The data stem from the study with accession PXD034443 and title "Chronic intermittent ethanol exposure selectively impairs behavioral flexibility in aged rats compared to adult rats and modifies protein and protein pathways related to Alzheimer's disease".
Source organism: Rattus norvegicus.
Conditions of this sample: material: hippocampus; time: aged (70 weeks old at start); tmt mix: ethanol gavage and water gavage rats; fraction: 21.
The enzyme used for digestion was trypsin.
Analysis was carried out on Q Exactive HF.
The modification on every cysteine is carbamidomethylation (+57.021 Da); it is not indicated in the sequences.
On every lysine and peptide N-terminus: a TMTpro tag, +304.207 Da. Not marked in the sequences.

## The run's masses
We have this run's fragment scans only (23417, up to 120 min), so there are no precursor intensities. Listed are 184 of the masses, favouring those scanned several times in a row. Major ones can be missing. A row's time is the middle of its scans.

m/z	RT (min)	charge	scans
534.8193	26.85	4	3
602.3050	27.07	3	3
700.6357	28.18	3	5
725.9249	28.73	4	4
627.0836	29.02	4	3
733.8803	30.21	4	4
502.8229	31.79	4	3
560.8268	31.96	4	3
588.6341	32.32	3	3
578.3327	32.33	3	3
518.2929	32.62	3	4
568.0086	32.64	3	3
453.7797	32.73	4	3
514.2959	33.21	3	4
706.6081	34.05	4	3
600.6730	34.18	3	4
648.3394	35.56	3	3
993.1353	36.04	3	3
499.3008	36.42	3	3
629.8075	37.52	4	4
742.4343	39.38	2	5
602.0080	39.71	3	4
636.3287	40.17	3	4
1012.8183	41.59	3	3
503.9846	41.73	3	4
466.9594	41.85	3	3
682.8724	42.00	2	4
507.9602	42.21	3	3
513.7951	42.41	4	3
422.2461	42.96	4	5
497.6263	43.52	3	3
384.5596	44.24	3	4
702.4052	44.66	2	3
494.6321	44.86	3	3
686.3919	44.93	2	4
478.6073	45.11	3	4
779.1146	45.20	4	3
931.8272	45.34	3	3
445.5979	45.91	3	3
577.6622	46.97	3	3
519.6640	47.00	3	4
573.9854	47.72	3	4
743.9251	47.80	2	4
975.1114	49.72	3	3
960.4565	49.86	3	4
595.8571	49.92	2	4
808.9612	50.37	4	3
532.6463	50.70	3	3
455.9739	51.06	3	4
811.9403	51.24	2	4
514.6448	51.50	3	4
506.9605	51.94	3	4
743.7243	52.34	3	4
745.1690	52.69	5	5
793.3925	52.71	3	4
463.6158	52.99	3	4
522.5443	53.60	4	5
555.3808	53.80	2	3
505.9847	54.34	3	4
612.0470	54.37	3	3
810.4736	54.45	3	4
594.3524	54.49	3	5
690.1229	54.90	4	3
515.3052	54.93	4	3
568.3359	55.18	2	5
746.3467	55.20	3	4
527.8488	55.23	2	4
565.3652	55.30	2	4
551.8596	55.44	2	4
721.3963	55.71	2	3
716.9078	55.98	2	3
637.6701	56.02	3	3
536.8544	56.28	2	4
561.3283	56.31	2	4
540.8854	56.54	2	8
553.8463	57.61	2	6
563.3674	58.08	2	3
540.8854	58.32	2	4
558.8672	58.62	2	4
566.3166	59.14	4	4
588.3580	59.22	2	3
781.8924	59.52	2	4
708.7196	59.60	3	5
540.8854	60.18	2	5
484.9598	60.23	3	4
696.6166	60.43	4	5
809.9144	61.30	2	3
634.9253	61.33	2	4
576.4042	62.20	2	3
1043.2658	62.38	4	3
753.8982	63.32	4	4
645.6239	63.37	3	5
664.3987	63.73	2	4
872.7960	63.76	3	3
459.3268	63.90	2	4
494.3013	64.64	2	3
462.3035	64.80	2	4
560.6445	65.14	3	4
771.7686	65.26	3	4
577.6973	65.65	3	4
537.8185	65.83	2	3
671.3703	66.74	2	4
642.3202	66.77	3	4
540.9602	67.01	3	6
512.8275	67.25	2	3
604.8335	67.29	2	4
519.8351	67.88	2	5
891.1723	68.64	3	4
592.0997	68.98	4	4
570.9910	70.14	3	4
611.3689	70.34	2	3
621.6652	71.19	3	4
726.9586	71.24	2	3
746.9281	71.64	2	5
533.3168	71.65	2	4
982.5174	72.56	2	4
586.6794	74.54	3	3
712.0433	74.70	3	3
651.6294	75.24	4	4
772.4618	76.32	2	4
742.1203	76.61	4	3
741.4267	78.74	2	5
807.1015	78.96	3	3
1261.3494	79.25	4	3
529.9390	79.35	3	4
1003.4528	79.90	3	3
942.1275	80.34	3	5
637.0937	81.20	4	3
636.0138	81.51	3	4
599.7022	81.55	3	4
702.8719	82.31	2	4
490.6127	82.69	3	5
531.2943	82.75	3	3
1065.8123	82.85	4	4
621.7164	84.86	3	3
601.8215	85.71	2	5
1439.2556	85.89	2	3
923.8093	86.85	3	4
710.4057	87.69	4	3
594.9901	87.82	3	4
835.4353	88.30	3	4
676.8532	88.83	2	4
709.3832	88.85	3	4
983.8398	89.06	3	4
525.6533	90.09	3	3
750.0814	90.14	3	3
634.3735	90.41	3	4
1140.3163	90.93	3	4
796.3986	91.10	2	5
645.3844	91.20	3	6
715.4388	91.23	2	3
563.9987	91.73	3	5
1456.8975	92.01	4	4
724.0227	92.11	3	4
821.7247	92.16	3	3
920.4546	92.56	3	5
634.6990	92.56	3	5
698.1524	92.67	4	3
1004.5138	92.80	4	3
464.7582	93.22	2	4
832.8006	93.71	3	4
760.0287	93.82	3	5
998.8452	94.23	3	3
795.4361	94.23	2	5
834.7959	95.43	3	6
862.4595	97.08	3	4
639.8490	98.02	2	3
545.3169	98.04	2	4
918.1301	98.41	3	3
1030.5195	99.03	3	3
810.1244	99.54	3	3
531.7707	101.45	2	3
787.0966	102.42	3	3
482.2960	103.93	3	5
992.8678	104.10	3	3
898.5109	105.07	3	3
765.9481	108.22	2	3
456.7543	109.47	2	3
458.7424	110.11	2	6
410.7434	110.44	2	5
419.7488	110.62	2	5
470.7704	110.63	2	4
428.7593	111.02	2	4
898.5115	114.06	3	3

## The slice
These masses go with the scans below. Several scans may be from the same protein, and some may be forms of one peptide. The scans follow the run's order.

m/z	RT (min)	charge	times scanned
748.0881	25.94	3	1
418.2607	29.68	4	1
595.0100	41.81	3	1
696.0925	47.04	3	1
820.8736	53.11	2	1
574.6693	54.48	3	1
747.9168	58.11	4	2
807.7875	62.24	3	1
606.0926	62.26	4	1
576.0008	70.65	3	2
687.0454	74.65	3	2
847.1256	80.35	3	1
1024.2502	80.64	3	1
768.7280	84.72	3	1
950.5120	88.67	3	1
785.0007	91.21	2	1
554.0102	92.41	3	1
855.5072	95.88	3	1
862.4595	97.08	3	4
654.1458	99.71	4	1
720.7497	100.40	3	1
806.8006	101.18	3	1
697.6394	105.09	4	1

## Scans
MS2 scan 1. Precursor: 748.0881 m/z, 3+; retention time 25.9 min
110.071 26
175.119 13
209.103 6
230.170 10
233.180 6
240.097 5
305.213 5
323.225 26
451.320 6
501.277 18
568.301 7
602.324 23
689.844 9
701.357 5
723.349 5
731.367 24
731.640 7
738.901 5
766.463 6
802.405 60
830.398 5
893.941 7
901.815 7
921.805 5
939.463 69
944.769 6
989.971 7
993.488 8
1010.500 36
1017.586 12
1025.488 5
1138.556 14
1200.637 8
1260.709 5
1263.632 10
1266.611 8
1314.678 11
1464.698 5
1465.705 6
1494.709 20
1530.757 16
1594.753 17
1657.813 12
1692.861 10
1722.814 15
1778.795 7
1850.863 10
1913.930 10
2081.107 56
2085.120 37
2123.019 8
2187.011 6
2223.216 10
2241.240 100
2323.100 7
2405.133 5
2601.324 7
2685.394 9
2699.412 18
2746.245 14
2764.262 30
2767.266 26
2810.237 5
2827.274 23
Assignments: y1 (451.320); y4 (766.463); b5 (1260.709); b7^2 (738.901); b9 (1692.861); immonium H (110.071); cleaved tag (305.213)
Best hit: KEHEQTDSEVK, 0.90

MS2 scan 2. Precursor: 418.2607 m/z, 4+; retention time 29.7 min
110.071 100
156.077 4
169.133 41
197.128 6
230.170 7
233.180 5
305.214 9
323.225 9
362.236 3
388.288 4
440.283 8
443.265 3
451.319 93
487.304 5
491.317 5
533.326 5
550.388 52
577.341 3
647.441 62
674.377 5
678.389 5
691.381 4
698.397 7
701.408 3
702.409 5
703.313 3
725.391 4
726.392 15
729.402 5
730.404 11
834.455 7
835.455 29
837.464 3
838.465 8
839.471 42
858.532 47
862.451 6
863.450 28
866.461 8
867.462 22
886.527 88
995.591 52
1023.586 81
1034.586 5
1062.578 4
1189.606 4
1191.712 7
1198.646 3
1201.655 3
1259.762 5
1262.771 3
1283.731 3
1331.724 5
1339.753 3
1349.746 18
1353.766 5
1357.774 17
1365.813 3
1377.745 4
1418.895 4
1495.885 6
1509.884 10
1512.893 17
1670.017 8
Assignments: y1 (451.319); y2 (550.388); y3 (647.441); b4 (839.471); b6 (1023.586); a6 (995.591); p (1670.017); cleaved tag (305.214)
Best hit: ENRLAIPVK, carrying a sodium ion in place of a proton (+21.982 Da) at an undetermined site, 0.90

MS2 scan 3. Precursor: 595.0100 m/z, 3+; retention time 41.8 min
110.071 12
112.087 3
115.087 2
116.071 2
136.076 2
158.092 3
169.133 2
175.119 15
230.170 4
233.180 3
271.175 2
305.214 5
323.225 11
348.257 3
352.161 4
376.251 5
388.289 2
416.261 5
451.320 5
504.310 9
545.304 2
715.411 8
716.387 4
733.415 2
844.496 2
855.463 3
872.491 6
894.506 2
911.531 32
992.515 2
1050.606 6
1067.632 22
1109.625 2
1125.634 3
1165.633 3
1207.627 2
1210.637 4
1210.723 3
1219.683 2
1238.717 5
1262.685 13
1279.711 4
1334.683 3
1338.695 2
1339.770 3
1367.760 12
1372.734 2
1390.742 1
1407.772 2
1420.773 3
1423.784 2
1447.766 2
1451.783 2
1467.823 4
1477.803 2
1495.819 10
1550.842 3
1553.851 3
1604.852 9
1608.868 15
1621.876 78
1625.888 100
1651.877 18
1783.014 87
Assignments: y1 (175.119); y3 (416.261); y4 (545.304); y6 (715.411); y8 (911.531); y9 (1067.632); y11 (1279.711); y12 (1407.772); b1 (376.251); b2 (504.310); b4 (716.387); b5 (872.491); b8 (1125.634); b9 (1238.717); b10 (1367.760); b11 (1495.819); y1-17 (158.092); y2-17 (271.175); y8-17 (894.506); y10-17 (1165.633); y11-17 (1262.685); y12-17 (1390.742); b5-17 (855.463); b7-18 (1050.606); b11-18 (1477.803); a1 (348.257); a5 (844.496); a9 (1210.723); a10 (1339.770); a11 (1467.823); p (1783.014); immonium R-17 (112.087); cleaved tag (305.214)
Best hit: AQPDRPVGLEQLR, 0.99

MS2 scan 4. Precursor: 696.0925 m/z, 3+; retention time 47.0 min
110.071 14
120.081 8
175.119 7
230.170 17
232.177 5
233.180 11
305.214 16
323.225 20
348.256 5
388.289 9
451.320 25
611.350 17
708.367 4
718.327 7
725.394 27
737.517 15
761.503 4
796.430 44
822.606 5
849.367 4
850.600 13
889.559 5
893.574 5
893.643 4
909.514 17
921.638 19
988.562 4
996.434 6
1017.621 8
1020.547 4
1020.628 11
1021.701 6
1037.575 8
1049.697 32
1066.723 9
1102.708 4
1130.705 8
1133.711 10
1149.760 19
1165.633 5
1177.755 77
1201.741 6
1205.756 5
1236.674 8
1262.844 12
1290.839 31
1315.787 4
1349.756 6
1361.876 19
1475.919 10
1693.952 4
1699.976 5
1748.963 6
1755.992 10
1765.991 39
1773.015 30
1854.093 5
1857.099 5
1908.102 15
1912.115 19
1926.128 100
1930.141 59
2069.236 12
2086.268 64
Assignments: y1 (451.320); y2 (611.350); y3 (725.394); y4 (796.430); y5 (909.514); y6 (1037.575); y7 (1165.633); y8 (1236.674); y9 (1349.756); b1 (737.517); b2 (850.600); b3 (921.638); b4 (1049.697); b5 (1177.755); b6 (1290.839); b7 (1361.876); b8 (1475.919); y3-17 (708.367); y6-17 (1020.547); a2 (822.606); a3 (893.643); a4 (1021.701); a5 (1149.760); a6 (1262.844); p (2086.268); cleaved tag (305.214)
Best hit: KLAQQIANCK, 0.99

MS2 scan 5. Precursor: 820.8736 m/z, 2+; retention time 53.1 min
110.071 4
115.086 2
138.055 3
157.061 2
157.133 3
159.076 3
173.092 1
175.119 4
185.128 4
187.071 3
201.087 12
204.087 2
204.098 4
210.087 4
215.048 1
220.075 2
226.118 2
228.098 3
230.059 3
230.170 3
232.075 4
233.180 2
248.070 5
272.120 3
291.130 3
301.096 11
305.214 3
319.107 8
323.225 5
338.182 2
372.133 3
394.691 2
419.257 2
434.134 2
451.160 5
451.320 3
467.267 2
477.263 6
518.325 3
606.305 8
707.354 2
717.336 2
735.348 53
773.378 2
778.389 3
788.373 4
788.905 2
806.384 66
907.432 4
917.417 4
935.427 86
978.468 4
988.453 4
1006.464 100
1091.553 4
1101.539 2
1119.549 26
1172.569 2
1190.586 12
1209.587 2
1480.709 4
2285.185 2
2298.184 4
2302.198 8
Assignments: y2 (204.098); y3 (291.130); y4 (451.160); b2 (477.263); b3 (606.305); b4 (735.348); b5 (806.384); b6 (935.427); b7 (1006.464); b8 (1119.549); b9 (1190.586); y2-17 (187.071); y4-17 (434.134); b4-18 (717.336); b5-18 (788.373); b6-18 (917.417); b7-18 (988.453); b8-18 (1101.539); b9-18 (1172.569); a4 (707.354); a5 (778.389); a6 (907.432); a7 (978.468); a8 (1091.553); int. AL-28 (157.133); int. SA (159.076); int. EA-28 (173.092); int. AL (185.128); int. EA (201.087); int. CS-28 (220.075); int. CS-18 (230.059); int. AC (232.075); int. CS (248.070); int. ACS-18 (301.096); int. ACS (319.107); cleaved tag (305.214)
Best hit: GDEEAEALACSAN, 0.99

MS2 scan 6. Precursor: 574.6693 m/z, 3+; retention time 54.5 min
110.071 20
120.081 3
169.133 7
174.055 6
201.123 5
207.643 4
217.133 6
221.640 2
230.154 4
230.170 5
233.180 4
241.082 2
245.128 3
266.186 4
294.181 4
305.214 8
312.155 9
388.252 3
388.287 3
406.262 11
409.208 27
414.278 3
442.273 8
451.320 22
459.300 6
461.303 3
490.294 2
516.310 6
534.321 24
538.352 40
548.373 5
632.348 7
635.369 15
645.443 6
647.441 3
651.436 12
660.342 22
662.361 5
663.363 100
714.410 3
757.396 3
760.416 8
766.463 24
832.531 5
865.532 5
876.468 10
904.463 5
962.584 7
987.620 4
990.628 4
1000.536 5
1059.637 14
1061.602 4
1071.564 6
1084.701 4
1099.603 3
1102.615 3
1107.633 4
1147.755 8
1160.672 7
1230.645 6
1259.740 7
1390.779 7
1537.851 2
Assignments: y1 (451.320); y2 (538.352); y3 (651.436); y4 (766.463); y5 (865.532); y6 (962.584); y7 (1059.637); b1 (406.262); b2 (534.321); b3 (663.363); b4 (760.416); b7 (1071.564); b2-18 (516.310); a3 (635.369); int. LS (201.123); int. PPV (294.181); int. PVD (312.155); int. PPVD (409.208); cleaved tag (305.214)
Best hit: TQEPPVDLSK, 0.99

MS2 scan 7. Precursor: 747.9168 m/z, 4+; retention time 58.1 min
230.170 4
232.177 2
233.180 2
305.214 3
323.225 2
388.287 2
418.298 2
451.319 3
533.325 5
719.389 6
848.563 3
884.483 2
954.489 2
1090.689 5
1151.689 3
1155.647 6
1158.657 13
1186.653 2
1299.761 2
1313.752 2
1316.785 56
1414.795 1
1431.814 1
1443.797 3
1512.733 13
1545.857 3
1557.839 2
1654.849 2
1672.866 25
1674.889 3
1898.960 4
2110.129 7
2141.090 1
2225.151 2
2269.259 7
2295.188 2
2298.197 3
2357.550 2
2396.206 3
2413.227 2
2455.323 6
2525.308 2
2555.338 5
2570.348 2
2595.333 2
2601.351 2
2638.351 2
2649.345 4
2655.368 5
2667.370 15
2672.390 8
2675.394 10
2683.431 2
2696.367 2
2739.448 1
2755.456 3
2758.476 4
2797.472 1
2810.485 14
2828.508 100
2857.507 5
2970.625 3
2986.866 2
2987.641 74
Assignments: y1 (451.319); y4 (848.563); y6 (1090.689); y8 (1316.785); y9 (1431.814); y10 (1545.857); y11 (1674.889); b1 (418.298); b2 (533.325); b4 (719.389); b5 (1151.689); b7 (1443.797); b8 (1557.839); b9 (1672.866); b11 (1898.960); b13 (2141.090); y8-17 (1299.761); y9-17 (1414.795); b9-18 (1654.849); cleaved tag (305.214)
Best hit: LDADKYENDPELEQIRK, 0.99

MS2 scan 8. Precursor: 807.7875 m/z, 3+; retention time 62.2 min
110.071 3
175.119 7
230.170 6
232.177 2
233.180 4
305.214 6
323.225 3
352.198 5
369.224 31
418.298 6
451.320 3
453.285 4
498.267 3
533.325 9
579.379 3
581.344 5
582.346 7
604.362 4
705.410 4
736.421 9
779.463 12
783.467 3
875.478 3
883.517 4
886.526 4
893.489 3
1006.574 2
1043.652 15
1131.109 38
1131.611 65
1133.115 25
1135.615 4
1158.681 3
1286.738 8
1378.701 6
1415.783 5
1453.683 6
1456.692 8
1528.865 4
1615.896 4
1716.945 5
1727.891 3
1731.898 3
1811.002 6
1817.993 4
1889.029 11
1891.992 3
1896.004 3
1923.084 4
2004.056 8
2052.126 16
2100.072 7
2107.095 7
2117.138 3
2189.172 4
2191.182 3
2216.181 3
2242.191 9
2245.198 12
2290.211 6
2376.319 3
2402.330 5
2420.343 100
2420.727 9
Assignments: y1 (175.119); y3 (369.224); y4 (498.267); y6 (1043.652); y7 (1158.681); y8 (1286.738); y9 (1415.783); y10 (1528.865); y11 (1615.896); y12 (1716.945); y13 (1817.993); y14 (1889.029); y15 (2004.056); b1 (418.298); b2 (533.325); b3 (604.362); b4 (705.410); b6 (893.489); b7 (1006.574); b8 (1135.615); b10 (1378.701); b11 (1811.002); y3-17 (352.198); b6-18 (875.478); cleaved tag (305.214)
Best hit: LN[Deamidated]ATTSLEQDKIEPPR, 0.99

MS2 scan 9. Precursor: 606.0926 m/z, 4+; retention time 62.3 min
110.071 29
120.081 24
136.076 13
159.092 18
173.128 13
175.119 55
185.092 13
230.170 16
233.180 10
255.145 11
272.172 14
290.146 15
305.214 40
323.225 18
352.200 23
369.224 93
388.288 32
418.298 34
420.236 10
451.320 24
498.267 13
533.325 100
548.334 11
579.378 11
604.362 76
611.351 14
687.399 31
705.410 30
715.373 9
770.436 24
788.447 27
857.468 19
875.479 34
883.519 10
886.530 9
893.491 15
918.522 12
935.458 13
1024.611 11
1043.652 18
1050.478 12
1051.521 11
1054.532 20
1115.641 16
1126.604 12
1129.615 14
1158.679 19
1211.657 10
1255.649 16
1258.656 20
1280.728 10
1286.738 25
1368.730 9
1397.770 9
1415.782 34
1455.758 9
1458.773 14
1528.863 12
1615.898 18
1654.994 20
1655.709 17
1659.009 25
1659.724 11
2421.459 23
Same neutral mass as scan 8, at another charge and at about the same time. The peaks in common include scan 8's y3, y4, y6, y7, y8, y9, y10 and y11.
Assignments: y1 (175.119); y2 (272.172); y3 (369.224); y4 (498.267); y5 (611.351); y6 (1043.652); y7 (1158.679); y8 (1286.738); y9 (1415.782); y10 (1528.863); y11 (1615.898); b1 (418.298); b2 (533.325); b3 (604.362); b4 (705.410); b6 (893.491); y2-17 (255.145); y3-17 (352.200); y9-18 (1397.770); b4-18 (687.399); b5-18 (788.447); b6-18 (875.479); int. DK (548.334); cleaved tag (305.214)
Best hit: LN[Deamidated]ATTSLEQDKIEPPR, 0.99

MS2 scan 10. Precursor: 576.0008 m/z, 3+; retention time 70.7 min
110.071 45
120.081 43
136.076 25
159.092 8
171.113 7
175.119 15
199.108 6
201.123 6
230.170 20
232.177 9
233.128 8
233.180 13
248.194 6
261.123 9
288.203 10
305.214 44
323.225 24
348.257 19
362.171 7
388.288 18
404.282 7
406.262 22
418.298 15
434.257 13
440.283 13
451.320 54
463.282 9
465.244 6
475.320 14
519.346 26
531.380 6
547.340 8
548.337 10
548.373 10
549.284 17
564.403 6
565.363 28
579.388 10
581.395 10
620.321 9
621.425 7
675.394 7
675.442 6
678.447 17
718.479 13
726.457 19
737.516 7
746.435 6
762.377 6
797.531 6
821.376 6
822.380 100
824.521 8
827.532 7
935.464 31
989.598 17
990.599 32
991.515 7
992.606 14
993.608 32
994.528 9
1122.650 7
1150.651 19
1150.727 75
Assignments: y1 (451.320); y2 (565.363); y3 (678.447); b1 (434.257); b2 (549.284); b3 (620.321); b5 (822.380); b6 (935.464); y2-17 (548.337); a1 (406.262); cleaved tag (305.214)
Best hit: EDASDLLLNK, 0.99

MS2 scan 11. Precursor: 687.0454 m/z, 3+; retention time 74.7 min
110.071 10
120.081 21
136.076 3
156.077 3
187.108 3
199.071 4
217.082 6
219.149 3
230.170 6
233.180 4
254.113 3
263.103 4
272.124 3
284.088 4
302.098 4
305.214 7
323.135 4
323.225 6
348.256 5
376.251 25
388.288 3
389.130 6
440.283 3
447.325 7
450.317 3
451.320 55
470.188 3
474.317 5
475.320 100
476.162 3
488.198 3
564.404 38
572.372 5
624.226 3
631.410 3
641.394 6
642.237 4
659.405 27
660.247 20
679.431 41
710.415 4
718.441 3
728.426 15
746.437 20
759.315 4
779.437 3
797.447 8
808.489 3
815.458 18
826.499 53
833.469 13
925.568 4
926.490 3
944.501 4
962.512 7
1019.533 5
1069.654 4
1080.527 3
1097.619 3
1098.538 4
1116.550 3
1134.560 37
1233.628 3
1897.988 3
Assignments: y1 (451.320); y2 (564.404); y3 (679.431); y4 (826.499); y5 (925.568); y7 (1097.619); b1 (376.251); b2 (475.320); b3 (572.372); b4 (659.405); b5 (746.437); b6 (833.469); b7 (962.512); b8 (1019.533); b9 (1134.560); b10 (1233.628); y4-18 (808.489); b4-18 (641.394); b5-18 (728.426); b6-18 (815.458); b7-18 (944.501); b9-18 (1116.550); a1 (348.256); a2 (447.325); a4 (631.410); a5 (718.441); int. SE-18 (199.071); int. SE (217.082); int. PSS-18 (254.113); int. FD (263.103); int. PSS (272.124); int. EGD-18 (284.088); int. EGD (302.098); int. SEGD (389.130); int. PSSSE (488.198); immonium F (120.081); cleaved tag (305.214)
Best hit: AVPSSSEGDVFDLK, 0.99

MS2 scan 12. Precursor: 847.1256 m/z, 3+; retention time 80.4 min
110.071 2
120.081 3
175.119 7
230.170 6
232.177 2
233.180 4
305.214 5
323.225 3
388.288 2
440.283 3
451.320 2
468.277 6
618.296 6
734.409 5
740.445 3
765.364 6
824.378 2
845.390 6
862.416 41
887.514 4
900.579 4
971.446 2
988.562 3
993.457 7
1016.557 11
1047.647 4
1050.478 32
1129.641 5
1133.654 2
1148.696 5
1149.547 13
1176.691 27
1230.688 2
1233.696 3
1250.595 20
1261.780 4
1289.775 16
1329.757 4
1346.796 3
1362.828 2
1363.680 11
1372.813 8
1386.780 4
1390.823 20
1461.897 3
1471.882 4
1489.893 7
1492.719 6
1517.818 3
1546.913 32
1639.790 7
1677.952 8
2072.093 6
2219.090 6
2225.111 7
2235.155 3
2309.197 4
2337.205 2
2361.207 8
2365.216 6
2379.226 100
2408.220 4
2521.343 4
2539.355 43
Assignments: y1 (175.119); y6 (618.296); y7 (765.364); y8 (862.416); y9 (993.457); y10 (1050.478); y11 (1149.547); y12 (1250.595); y13 (1363.680); y14 (1492.719); y15 (1639.790); y16 (2072.093); b1 (468.277); b2 (900.579); b3 (1047.647); b4 (1176.691); b5 (1289.775); b6 (1390.823); b7 (1489.893); b8 (1546.913); b9 (1677.952); y8-17 (845.390); b6-18 (1372.813); b7-18 (1471.882); a1 (440.283); a4 (1148.696); a5 (1261.780); a6 (1362.828); a7 (1461.897); p (2539.355); immonium F (120.081); cleaved tag (305.214)
Best hit: YKFEITVGMPFGTNGNR, 0.99

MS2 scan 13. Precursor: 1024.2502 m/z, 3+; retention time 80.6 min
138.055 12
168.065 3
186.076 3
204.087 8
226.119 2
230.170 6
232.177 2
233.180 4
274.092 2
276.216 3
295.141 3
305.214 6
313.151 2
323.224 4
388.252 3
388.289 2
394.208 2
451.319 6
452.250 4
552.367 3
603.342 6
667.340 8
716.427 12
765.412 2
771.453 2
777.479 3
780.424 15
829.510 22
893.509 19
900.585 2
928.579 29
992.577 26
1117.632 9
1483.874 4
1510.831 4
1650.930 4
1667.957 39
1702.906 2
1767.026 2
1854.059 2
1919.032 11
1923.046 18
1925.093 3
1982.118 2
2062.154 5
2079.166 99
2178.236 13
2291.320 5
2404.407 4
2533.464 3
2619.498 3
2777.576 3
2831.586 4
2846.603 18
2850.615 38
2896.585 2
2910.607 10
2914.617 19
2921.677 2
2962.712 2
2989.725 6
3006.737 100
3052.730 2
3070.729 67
Assignments: y1 (451.319); y2 (552.367); y4 (777.479); y7 (1117.632); y10 (1483.874); y12 (1667.957); y13 (1767.026); y14 (1854.059); y15 (1925.093); y16 (1982.118); y17 (2079.166); y18 (2178.236); y19 (2291.320); y20 (2404.407); y22 (2619.498); b1 (452.250); b3 (667.340); b4 (780.424); b5 (893.509); b6 (992.577); y12-17 (1650.930); y17-17 (2062.154); b3-64 (603.342); b4-64 (716.427); b5-64 (829.510); b6-64 (928.579); p (3070.729); int. PGA (226.119); int. PGAS (313.151); cleaved tag (305.214)
Best hit: M[Oxidation]SQLLVPGASVPSPLRPWGPQTK, 0.99

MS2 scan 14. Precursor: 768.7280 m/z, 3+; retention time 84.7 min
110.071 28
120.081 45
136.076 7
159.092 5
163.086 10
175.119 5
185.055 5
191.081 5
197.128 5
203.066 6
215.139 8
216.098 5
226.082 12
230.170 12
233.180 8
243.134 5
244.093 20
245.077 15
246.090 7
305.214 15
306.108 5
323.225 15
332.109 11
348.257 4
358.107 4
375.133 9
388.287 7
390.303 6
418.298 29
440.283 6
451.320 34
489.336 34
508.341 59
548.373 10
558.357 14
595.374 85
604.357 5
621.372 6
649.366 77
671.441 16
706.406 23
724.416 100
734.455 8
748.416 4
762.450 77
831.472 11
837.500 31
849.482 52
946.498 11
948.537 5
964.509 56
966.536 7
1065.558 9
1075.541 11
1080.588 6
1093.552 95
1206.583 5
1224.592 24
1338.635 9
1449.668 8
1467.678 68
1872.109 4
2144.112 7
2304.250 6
Assignments: y1 (451.320); y2 (508.341); y3 (595.374); y4 (724.416); y5 (837.500); y6 (966.536); y7 (1080.588); b1 (418.298); b2 (489.336); b3 (649.366); b4 (762.450); b5 (849.482); b6 (964.509); b7 (1093.552); b8 (1224.592); b9 (1338.635); b10 (1467.678); y4-18 (706.406); y6-18 (948.537); b5-18 (831.472); b6-18 (946.498); b7-18 (1075.541); b8-18 (1206.583); b10-18 (1449.668); a1 (390.303); a3 (621.372); a4 (734.455); a7 (1065.558); int. SD-18 (185.055); int. SD (203.066); int. EI-28 (215.139); int. NE-28 (216.098); int. NE-18 (226.082); int. EI (243.134); int. NE (244.093); int. DE (245.077); int. MN (246.090); int. SDE (332.109); int. EMN (375.133); cleaved tag (305.214)
Best hit: LACLSDEMNEIESGK, 0.99

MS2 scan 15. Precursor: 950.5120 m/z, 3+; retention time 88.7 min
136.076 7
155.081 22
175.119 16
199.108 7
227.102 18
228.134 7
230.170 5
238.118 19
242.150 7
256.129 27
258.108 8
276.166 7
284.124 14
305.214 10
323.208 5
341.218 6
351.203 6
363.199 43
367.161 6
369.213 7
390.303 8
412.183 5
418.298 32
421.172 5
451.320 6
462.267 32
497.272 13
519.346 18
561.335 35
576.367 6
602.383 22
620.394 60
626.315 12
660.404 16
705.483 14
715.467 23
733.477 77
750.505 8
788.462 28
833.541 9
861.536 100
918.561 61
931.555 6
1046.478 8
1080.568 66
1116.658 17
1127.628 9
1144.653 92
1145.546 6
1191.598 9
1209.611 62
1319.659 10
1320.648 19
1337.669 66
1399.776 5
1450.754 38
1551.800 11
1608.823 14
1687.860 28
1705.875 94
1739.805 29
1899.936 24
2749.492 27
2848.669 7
Assignments: y1 (175.119); y2 (276.166); y3 (363.199); y4 (462.267); y5 (561.335); y6 (660.404); y7 (788.462); y9 (1080.568); y10 (1209.611); y11 (1337.669); y12 (1450.754); y13 (1551.800); y14 (1608.823); y15 (1705.875); b1 (418.298); b2 (519.346); b3 (620.394); b4 (733.477); b5 (861.536); b6 (918.561); b8 (1144.653); b11 (1399.776); y10-18 (1191.598); y11-18 (1319.659); y11-17 (1320.648); y15-18 (1687.860); b3-18 (602.383); b4-18 (715.467); b8-17 (1127.628); a1 (390.303); a4 (705.483); a5 (833.541); a8 (1116.658); int. GP (155.081); int. PE-28 (199.108); int. PE (227.102); int. QV (228.134); int. PGT-18 (238.118); int. IQ (242.150); int. PGT (256.129); int. QE (258.108); int. GPE (284.124); int. PGTL (369.213); int. QGPE (412.183); int. QEY (421.172); int. PGTLQ (497.272); int. PGTLQE (626.315); immonium Y (136.076); cleaved tag (305.214)
Best hit: ITTIQGPEPGTLQEYEQVVVSTR, 0.99

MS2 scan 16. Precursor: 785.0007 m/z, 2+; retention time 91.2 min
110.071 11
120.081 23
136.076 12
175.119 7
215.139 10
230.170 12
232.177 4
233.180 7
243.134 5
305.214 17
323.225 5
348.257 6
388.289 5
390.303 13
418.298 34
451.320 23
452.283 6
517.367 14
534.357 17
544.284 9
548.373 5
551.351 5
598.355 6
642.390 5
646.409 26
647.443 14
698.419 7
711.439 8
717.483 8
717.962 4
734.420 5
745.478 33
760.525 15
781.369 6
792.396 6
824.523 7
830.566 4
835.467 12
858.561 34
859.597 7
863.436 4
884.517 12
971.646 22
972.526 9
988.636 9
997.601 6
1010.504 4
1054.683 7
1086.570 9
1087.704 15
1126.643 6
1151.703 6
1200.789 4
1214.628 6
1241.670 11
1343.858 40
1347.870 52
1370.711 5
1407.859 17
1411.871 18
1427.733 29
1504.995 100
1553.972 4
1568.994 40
Assignments: y1 (451.320); y2 (598.355); y3 (711.439); y4 (824.523); y7 (1151.703); b1 (418.298); b2 (517.367); b3 (646.409); b4 (745.478); b5 (858.561); b6 (971.646); y2-64 (534.357); y3-64 (647.443); y4-64 (760.525); y5-64 (859.597); y6-64 (988.636); y7-64 (1087.704); b7-64 (1054.683); a1 (390.303); a4 (717.483); a5 (830.566); p (1568.994); cleaved tag (305.214)
Best hit: IVEVLLM[Oxidation]K, 0.99

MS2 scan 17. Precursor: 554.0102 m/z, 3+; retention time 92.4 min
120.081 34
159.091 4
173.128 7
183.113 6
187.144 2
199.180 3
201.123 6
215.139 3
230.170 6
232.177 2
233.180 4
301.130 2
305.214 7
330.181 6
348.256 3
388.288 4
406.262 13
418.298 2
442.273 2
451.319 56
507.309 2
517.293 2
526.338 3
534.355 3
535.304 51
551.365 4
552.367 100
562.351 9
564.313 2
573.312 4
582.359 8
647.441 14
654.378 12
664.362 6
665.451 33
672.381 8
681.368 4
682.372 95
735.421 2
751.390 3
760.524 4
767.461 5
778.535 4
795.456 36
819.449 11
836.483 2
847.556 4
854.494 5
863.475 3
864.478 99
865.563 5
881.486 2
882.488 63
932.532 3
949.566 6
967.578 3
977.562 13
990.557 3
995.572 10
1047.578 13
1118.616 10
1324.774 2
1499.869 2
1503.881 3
Assignments: y1 (451.319); y2 (552.367); y3 (665.451); y4 (778.535); y5 (865.563); b1 (406.262); b2 (535.304); b3 (682.372); b4 (795.456); b5 (882.488); b6 (995.572); y2-18 (534.355); y3-18 (647.441); y4-18 (760.524); y5-18 (847.556); b2-18 (517.293); b3-18 (664.362); b5-18 (864.478); b6-18 (977.562); a2 (507.309); a3 (654.378); a4 (767.461); a5 (854.494); a6 (967.578); int. LS-28 (173.128); int. LS-18 (183.113); int. LT-28 (187.144); int. LS (201.123); int. LT (215.139); immonium F (120.081); cleaved tag (305.214)
Best hit: TEFLSLLTK, 0.99

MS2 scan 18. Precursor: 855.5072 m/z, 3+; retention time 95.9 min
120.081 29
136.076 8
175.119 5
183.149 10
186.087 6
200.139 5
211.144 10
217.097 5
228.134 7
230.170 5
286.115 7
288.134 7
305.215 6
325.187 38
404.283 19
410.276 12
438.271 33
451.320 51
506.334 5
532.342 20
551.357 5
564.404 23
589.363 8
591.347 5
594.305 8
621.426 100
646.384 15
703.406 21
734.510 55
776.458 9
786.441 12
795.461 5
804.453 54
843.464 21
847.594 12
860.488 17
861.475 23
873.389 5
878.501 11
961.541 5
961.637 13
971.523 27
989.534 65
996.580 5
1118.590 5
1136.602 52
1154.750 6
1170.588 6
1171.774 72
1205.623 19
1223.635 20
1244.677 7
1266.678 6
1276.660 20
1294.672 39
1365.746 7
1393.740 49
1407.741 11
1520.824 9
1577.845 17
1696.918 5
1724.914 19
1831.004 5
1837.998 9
Assignments: y1 (451.320); y2 (564.404); y3 (621.426); y4 (734.510); y5 (847.594); y6 (961.637); y8 (1171.774); b1 (404.283); b2 (532.342); b3 (589.363); b4 (646.384); b5 (703.406); b6 (804.453); b7 (861.475); b8 (989.534); b9 (1136.602); b10 (1223.635); b11 (1294.672); b12 (1393.740); b16 (1831.004); y8-17 (1154.750); b6-18 (786.441); b7-18 (843.464); b8-18 (971.523); b9-18 (1118.590); b10-18 (1205.623); b11-18 (1276.660); a6 (776.458); a8 (961.541); a11 (1266.678); a12 (1365.746); int. PL-28 (183.149); int. QG (186.087); int. LN-28 (200.139); int. PL (211.144); int. LN (228.134); int. PLN (325.187); int. PLNL (438.271); int. PLNLI (551.357); immonium F (120.081); cleaved tag (305.215)
Best hit: VQGGGTGQFSAVPLNLIGLK, 0.99

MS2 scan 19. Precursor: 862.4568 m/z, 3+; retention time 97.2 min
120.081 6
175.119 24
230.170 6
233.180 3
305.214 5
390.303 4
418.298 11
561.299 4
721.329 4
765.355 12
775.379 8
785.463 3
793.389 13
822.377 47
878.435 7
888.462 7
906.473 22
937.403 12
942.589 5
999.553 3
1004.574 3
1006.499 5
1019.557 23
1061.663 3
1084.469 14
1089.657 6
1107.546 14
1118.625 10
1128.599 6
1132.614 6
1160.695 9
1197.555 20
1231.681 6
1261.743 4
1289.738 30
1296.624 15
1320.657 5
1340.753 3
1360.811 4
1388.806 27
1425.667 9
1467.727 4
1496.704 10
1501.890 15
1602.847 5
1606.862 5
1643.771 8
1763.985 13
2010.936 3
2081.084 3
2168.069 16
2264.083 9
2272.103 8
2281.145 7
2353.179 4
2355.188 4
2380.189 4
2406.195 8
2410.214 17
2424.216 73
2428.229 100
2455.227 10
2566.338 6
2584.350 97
Assignments: y1 (175.119); y7 (765.355); y8 (878.435); y9 (1006.499); y10 (1107.546); y12 (1320.657); y13 (1467.727); b4 (793.389); b5 (906.473); b6 (1019.557); b7 (1118.625); b4-18 (775.379); b5-18 (888.462); immonium F (120.081); cleaved tag (305.214)
Best hit: EEETILVFNVTQLGTEATMR, 0.99

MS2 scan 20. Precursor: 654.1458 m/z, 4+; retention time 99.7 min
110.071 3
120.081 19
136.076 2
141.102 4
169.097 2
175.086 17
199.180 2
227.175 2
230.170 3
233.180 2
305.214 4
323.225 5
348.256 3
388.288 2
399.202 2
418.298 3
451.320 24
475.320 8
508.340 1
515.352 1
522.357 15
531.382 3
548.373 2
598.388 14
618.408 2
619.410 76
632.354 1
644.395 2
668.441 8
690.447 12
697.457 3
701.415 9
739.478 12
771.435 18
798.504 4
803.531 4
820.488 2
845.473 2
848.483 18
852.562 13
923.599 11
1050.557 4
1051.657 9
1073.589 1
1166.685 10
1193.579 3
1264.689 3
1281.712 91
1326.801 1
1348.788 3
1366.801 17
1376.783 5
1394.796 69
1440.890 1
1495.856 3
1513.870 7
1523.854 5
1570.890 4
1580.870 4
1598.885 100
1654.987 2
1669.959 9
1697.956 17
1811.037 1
Assignments: y1 (451.320); y2 (522.357); y3 (619.410); y4 (690.447); y5 (803.531); y7^2 (508.340); b1 (418.298); b2 (531.382); b3 (668.441); b4 (739.478); b5 (852.562); b6 (923.599); b7 (1051.657); b8 (1166.685); b9 (1281.712); b10 (1394.796); b11^2 (771.435); b12 (1598.885); b13 (1697.956); b14 (1811.037); b9-17 (1264.689); b9-18^2 (632.354); b10-18 (1376.783); b11-18 (1523.854); b12-18 (1580.870); a10 (1366.801); a12 (1570.890); a13 (1669.959); int. AP-28 (141.102); int. AP (169.097); int. IL-28 (199.180); int. IL (227.175); immonium H (110.071); immonium F (120.081); cleaved tag (305.214)
Best hit: ILHALAQDDLFGVILAPAK, 0.99

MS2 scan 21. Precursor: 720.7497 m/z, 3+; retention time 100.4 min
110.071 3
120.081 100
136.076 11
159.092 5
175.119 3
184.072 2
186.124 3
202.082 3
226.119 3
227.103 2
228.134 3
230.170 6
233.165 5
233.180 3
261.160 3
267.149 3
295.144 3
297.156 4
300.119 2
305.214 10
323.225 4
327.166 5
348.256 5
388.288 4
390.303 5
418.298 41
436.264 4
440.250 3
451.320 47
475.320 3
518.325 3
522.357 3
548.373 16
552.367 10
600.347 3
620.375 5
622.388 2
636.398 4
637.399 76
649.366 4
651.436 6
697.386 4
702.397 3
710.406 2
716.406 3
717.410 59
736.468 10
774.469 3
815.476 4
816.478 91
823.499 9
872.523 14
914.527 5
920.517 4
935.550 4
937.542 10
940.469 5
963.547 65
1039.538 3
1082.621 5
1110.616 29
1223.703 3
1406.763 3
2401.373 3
Assignments: y1 (451.320); y2 (637.399); y3 (736.468); y4 (823.499); y5 (937.542); b1 (418.298); b4 (717.410); b5 (816.478); b6 (963.547); b7 (1110.616); b8 (1223.703); y2-17 (620.375); y5-17 (920.517); b10-18 (1406.763); a1 (390.303); a6 (935.550); a7 (1082.621); int. NS-18 (184.072); int. NS (202.082); int. IN (228.134); int. FI-28 (233.165); int. FI (261.160); int. FF-28 (267.149); int. FF (295.144); int. PSD (300.119); immonium F (120.081); immonium W (159.092); cleaved tag (305.214)
Best hit: IPSDVFFINSVWK, 0.99

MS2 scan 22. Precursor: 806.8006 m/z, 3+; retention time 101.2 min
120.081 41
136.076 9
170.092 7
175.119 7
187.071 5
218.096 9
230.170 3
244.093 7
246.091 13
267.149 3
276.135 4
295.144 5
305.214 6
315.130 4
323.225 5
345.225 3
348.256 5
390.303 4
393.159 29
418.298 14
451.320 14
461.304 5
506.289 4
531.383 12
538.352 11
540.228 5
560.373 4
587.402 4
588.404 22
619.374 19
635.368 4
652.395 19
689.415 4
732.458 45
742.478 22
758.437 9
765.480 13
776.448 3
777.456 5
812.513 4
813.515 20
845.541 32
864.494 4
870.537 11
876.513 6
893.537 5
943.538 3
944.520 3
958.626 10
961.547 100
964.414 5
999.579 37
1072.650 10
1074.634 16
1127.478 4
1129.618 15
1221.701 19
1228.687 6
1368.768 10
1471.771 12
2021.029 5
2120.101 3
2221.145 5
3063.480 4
Assignments: y1 (451.320); y2 (538.352); y3 (652.395); y4 (765.480); y5 (893.537); b2 (506.289); b3 (619.374); b4 (732.458); b5 (845.541); b6 (958.626); y3-17 (635.368); y5-17 (876.513); immonium F (120.081); cleaved tag (305.214)
Best hit: SNLLILDFGTFQLNSK, 0.99

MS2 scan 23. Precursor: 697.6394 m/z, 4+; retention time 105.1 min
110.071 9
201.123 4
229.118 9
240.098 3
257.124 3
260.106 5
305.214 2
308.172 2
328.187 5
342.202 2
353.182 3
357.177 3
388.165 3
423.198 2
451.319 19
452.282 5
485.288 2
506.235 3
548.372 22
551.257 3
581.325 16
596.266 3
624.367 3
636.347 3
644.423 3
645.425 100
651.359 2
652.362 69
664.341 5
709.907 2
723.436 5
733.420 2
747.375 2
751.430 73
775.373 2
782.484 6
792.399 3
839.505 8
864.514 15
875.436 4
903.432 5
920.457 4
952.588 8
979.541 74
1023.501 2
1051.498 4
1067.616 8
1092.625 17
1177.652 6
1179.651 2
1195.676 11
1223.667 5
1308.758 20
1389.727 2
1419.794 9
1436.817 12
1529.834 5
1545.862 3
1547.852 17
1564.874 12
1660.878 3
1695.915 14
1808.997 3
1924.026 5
Assignments: y1 (451.319); y2 (548.372); y3 (645.425); y4 (782.484); y5 (839.505); y6 (952.588); y7 (1067.616); y8 (1195.676); y9 (1308.758); y10 (1436.817); y11 (1564.874); y12 (1695.915); y13 (1808.997); y14 (1924.026); b1 (452.282); b2 (581.325); b3 (652.362); b4 (751.430); b5 (864.514); b6 (979.541); b7 (1092.625); b8 (1223.667); y10-17 (1419.794); y10-18^2 (709.907); y11-17 (1547.852); b4-18 (733.420); a3 (624.367); a4 (723.436); int. LD-28 (201.123); int. LD (229.118); int. QQ (257.124); int. MQ (260.106); int. LGH (308.172); int. VLD (328.187); int. LDL (342.202); int. LQD (357.177); int. MQQ (388.165); int. DLGH (423.198); immonium H (110.071); cleaved tag (305.214)
Best hit: FEAVLDLMQQLQDLGHPPK, 0.99

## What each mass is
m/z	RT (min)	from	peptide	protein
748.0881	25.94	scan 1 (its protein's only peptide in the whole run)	KEHEQTDSEVK	Trip11 (rests on one peptide)
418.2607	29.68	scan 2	ENRLAIPVK with a sodium ion in place of a proton (+21.982 Da); the site is not settled	Ank1
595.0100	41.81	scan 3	AQPDRPVGLEQLR	Adi1
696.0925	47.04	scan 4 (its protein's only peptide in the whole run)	KLAQQIANCK	Mid1 (rests on one peptide)
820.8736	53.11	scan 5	GDEEAEALACSAN	Slc12a9
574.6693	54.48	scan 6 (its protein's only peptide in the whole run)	TQEPPVDLSK	Myl6bl1 (rests on one peptide)
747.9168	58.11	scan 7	LDADKYENDPELEQIRK	Adi1
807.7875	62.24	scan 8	LN[Deamidated]ATTSLEQDKIEPPR	Wfs1
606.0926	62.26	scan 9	LN[Deamidated]ATTSLEQDKIEPPR	Wfs1
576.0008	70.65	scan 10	EDASDLLLNK	Myo1e
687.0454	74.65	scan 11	AVPSSSEGDVFDLK	Vps13c
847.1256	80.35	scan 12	YKFEITVGMPFGTNGNR	Wfs1
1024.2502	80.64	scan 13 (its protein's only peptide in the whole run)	M[Oxidation]SQLLVPGASVPSPLRPWGPQTK	Syn3 (rests on one peptide)
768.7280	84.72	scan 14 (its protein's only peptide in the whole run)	LACLSDEMNEIESGK	Dis3 (rests on one peptide)
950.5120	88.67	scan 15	ITTIQGPEPGTLQEYEQVVVSTR	Ank1
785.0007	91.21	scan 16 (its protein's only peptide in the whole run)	IVEVLLM[Oxidation]K	Rbmx (rests on one peptide)
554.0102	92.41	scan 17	TEFLSLLTK	Myo1e
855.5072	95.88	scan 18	VQGGGTGQFSAVPLNLIGLK	Psat1
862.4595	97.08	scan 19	EEETILVFNVTQLGTEATMR	Vps13c
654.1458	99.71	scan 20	ILHALAQDDLFGVILAPAK	Slc12a9
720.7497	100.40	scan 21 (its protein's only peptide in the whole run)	IPSDVFFINSVWK	Csmd1 (rests on one peptide)
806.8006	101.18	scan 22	SNLLILDFGTFQLNSK	Vps13c
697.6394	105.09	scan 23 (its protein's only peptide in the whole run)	FEAVLDLMQQLQDLGHPPK	Pex19 (rests on one peptide)

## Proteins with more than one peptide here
- Scans 2 and 15: 2 peptides of Ankyrin 1 (Ank1, A0A8I5ZJ94). These scans cover residues 1361-1369 and 1770-1792 of its 1908 residues.
- Scans 3 and 7: 2 peptides of Acireductone dioxygenase (Adi1, Q562C9). These scans cover residues 20-32 and 41-57 of its 179 residues.
- Scans 5 and 20: 2 peptides of Solute carrier family 12 member 9 (Slc12a9, Q66HR0). These scans cover residues 368-386 and 825-837 of its 914 residues.
- Scans 8, 9 and 12: 2 peptides of Wolframin ER transmembrane glycoprotein (Wfs1, E9PT53). These scans cover residues 80-95 and 828-844 of its 943 residues.
- Scans 10 and 17: 2 peptides of Unconventional myosin-Ie (Myo1e, Q63356). These scans cover residues 720-729 and 851-859 of its 1107 residues.
- Scans 11, 19 and 22: 3 peptides of Vacuolar protein sorting 13 homolog C (Vps13c, A0A8I5ZMR7). These scans cover residues 687-702, 906-925 and 1561-1574 of its 3718 residues.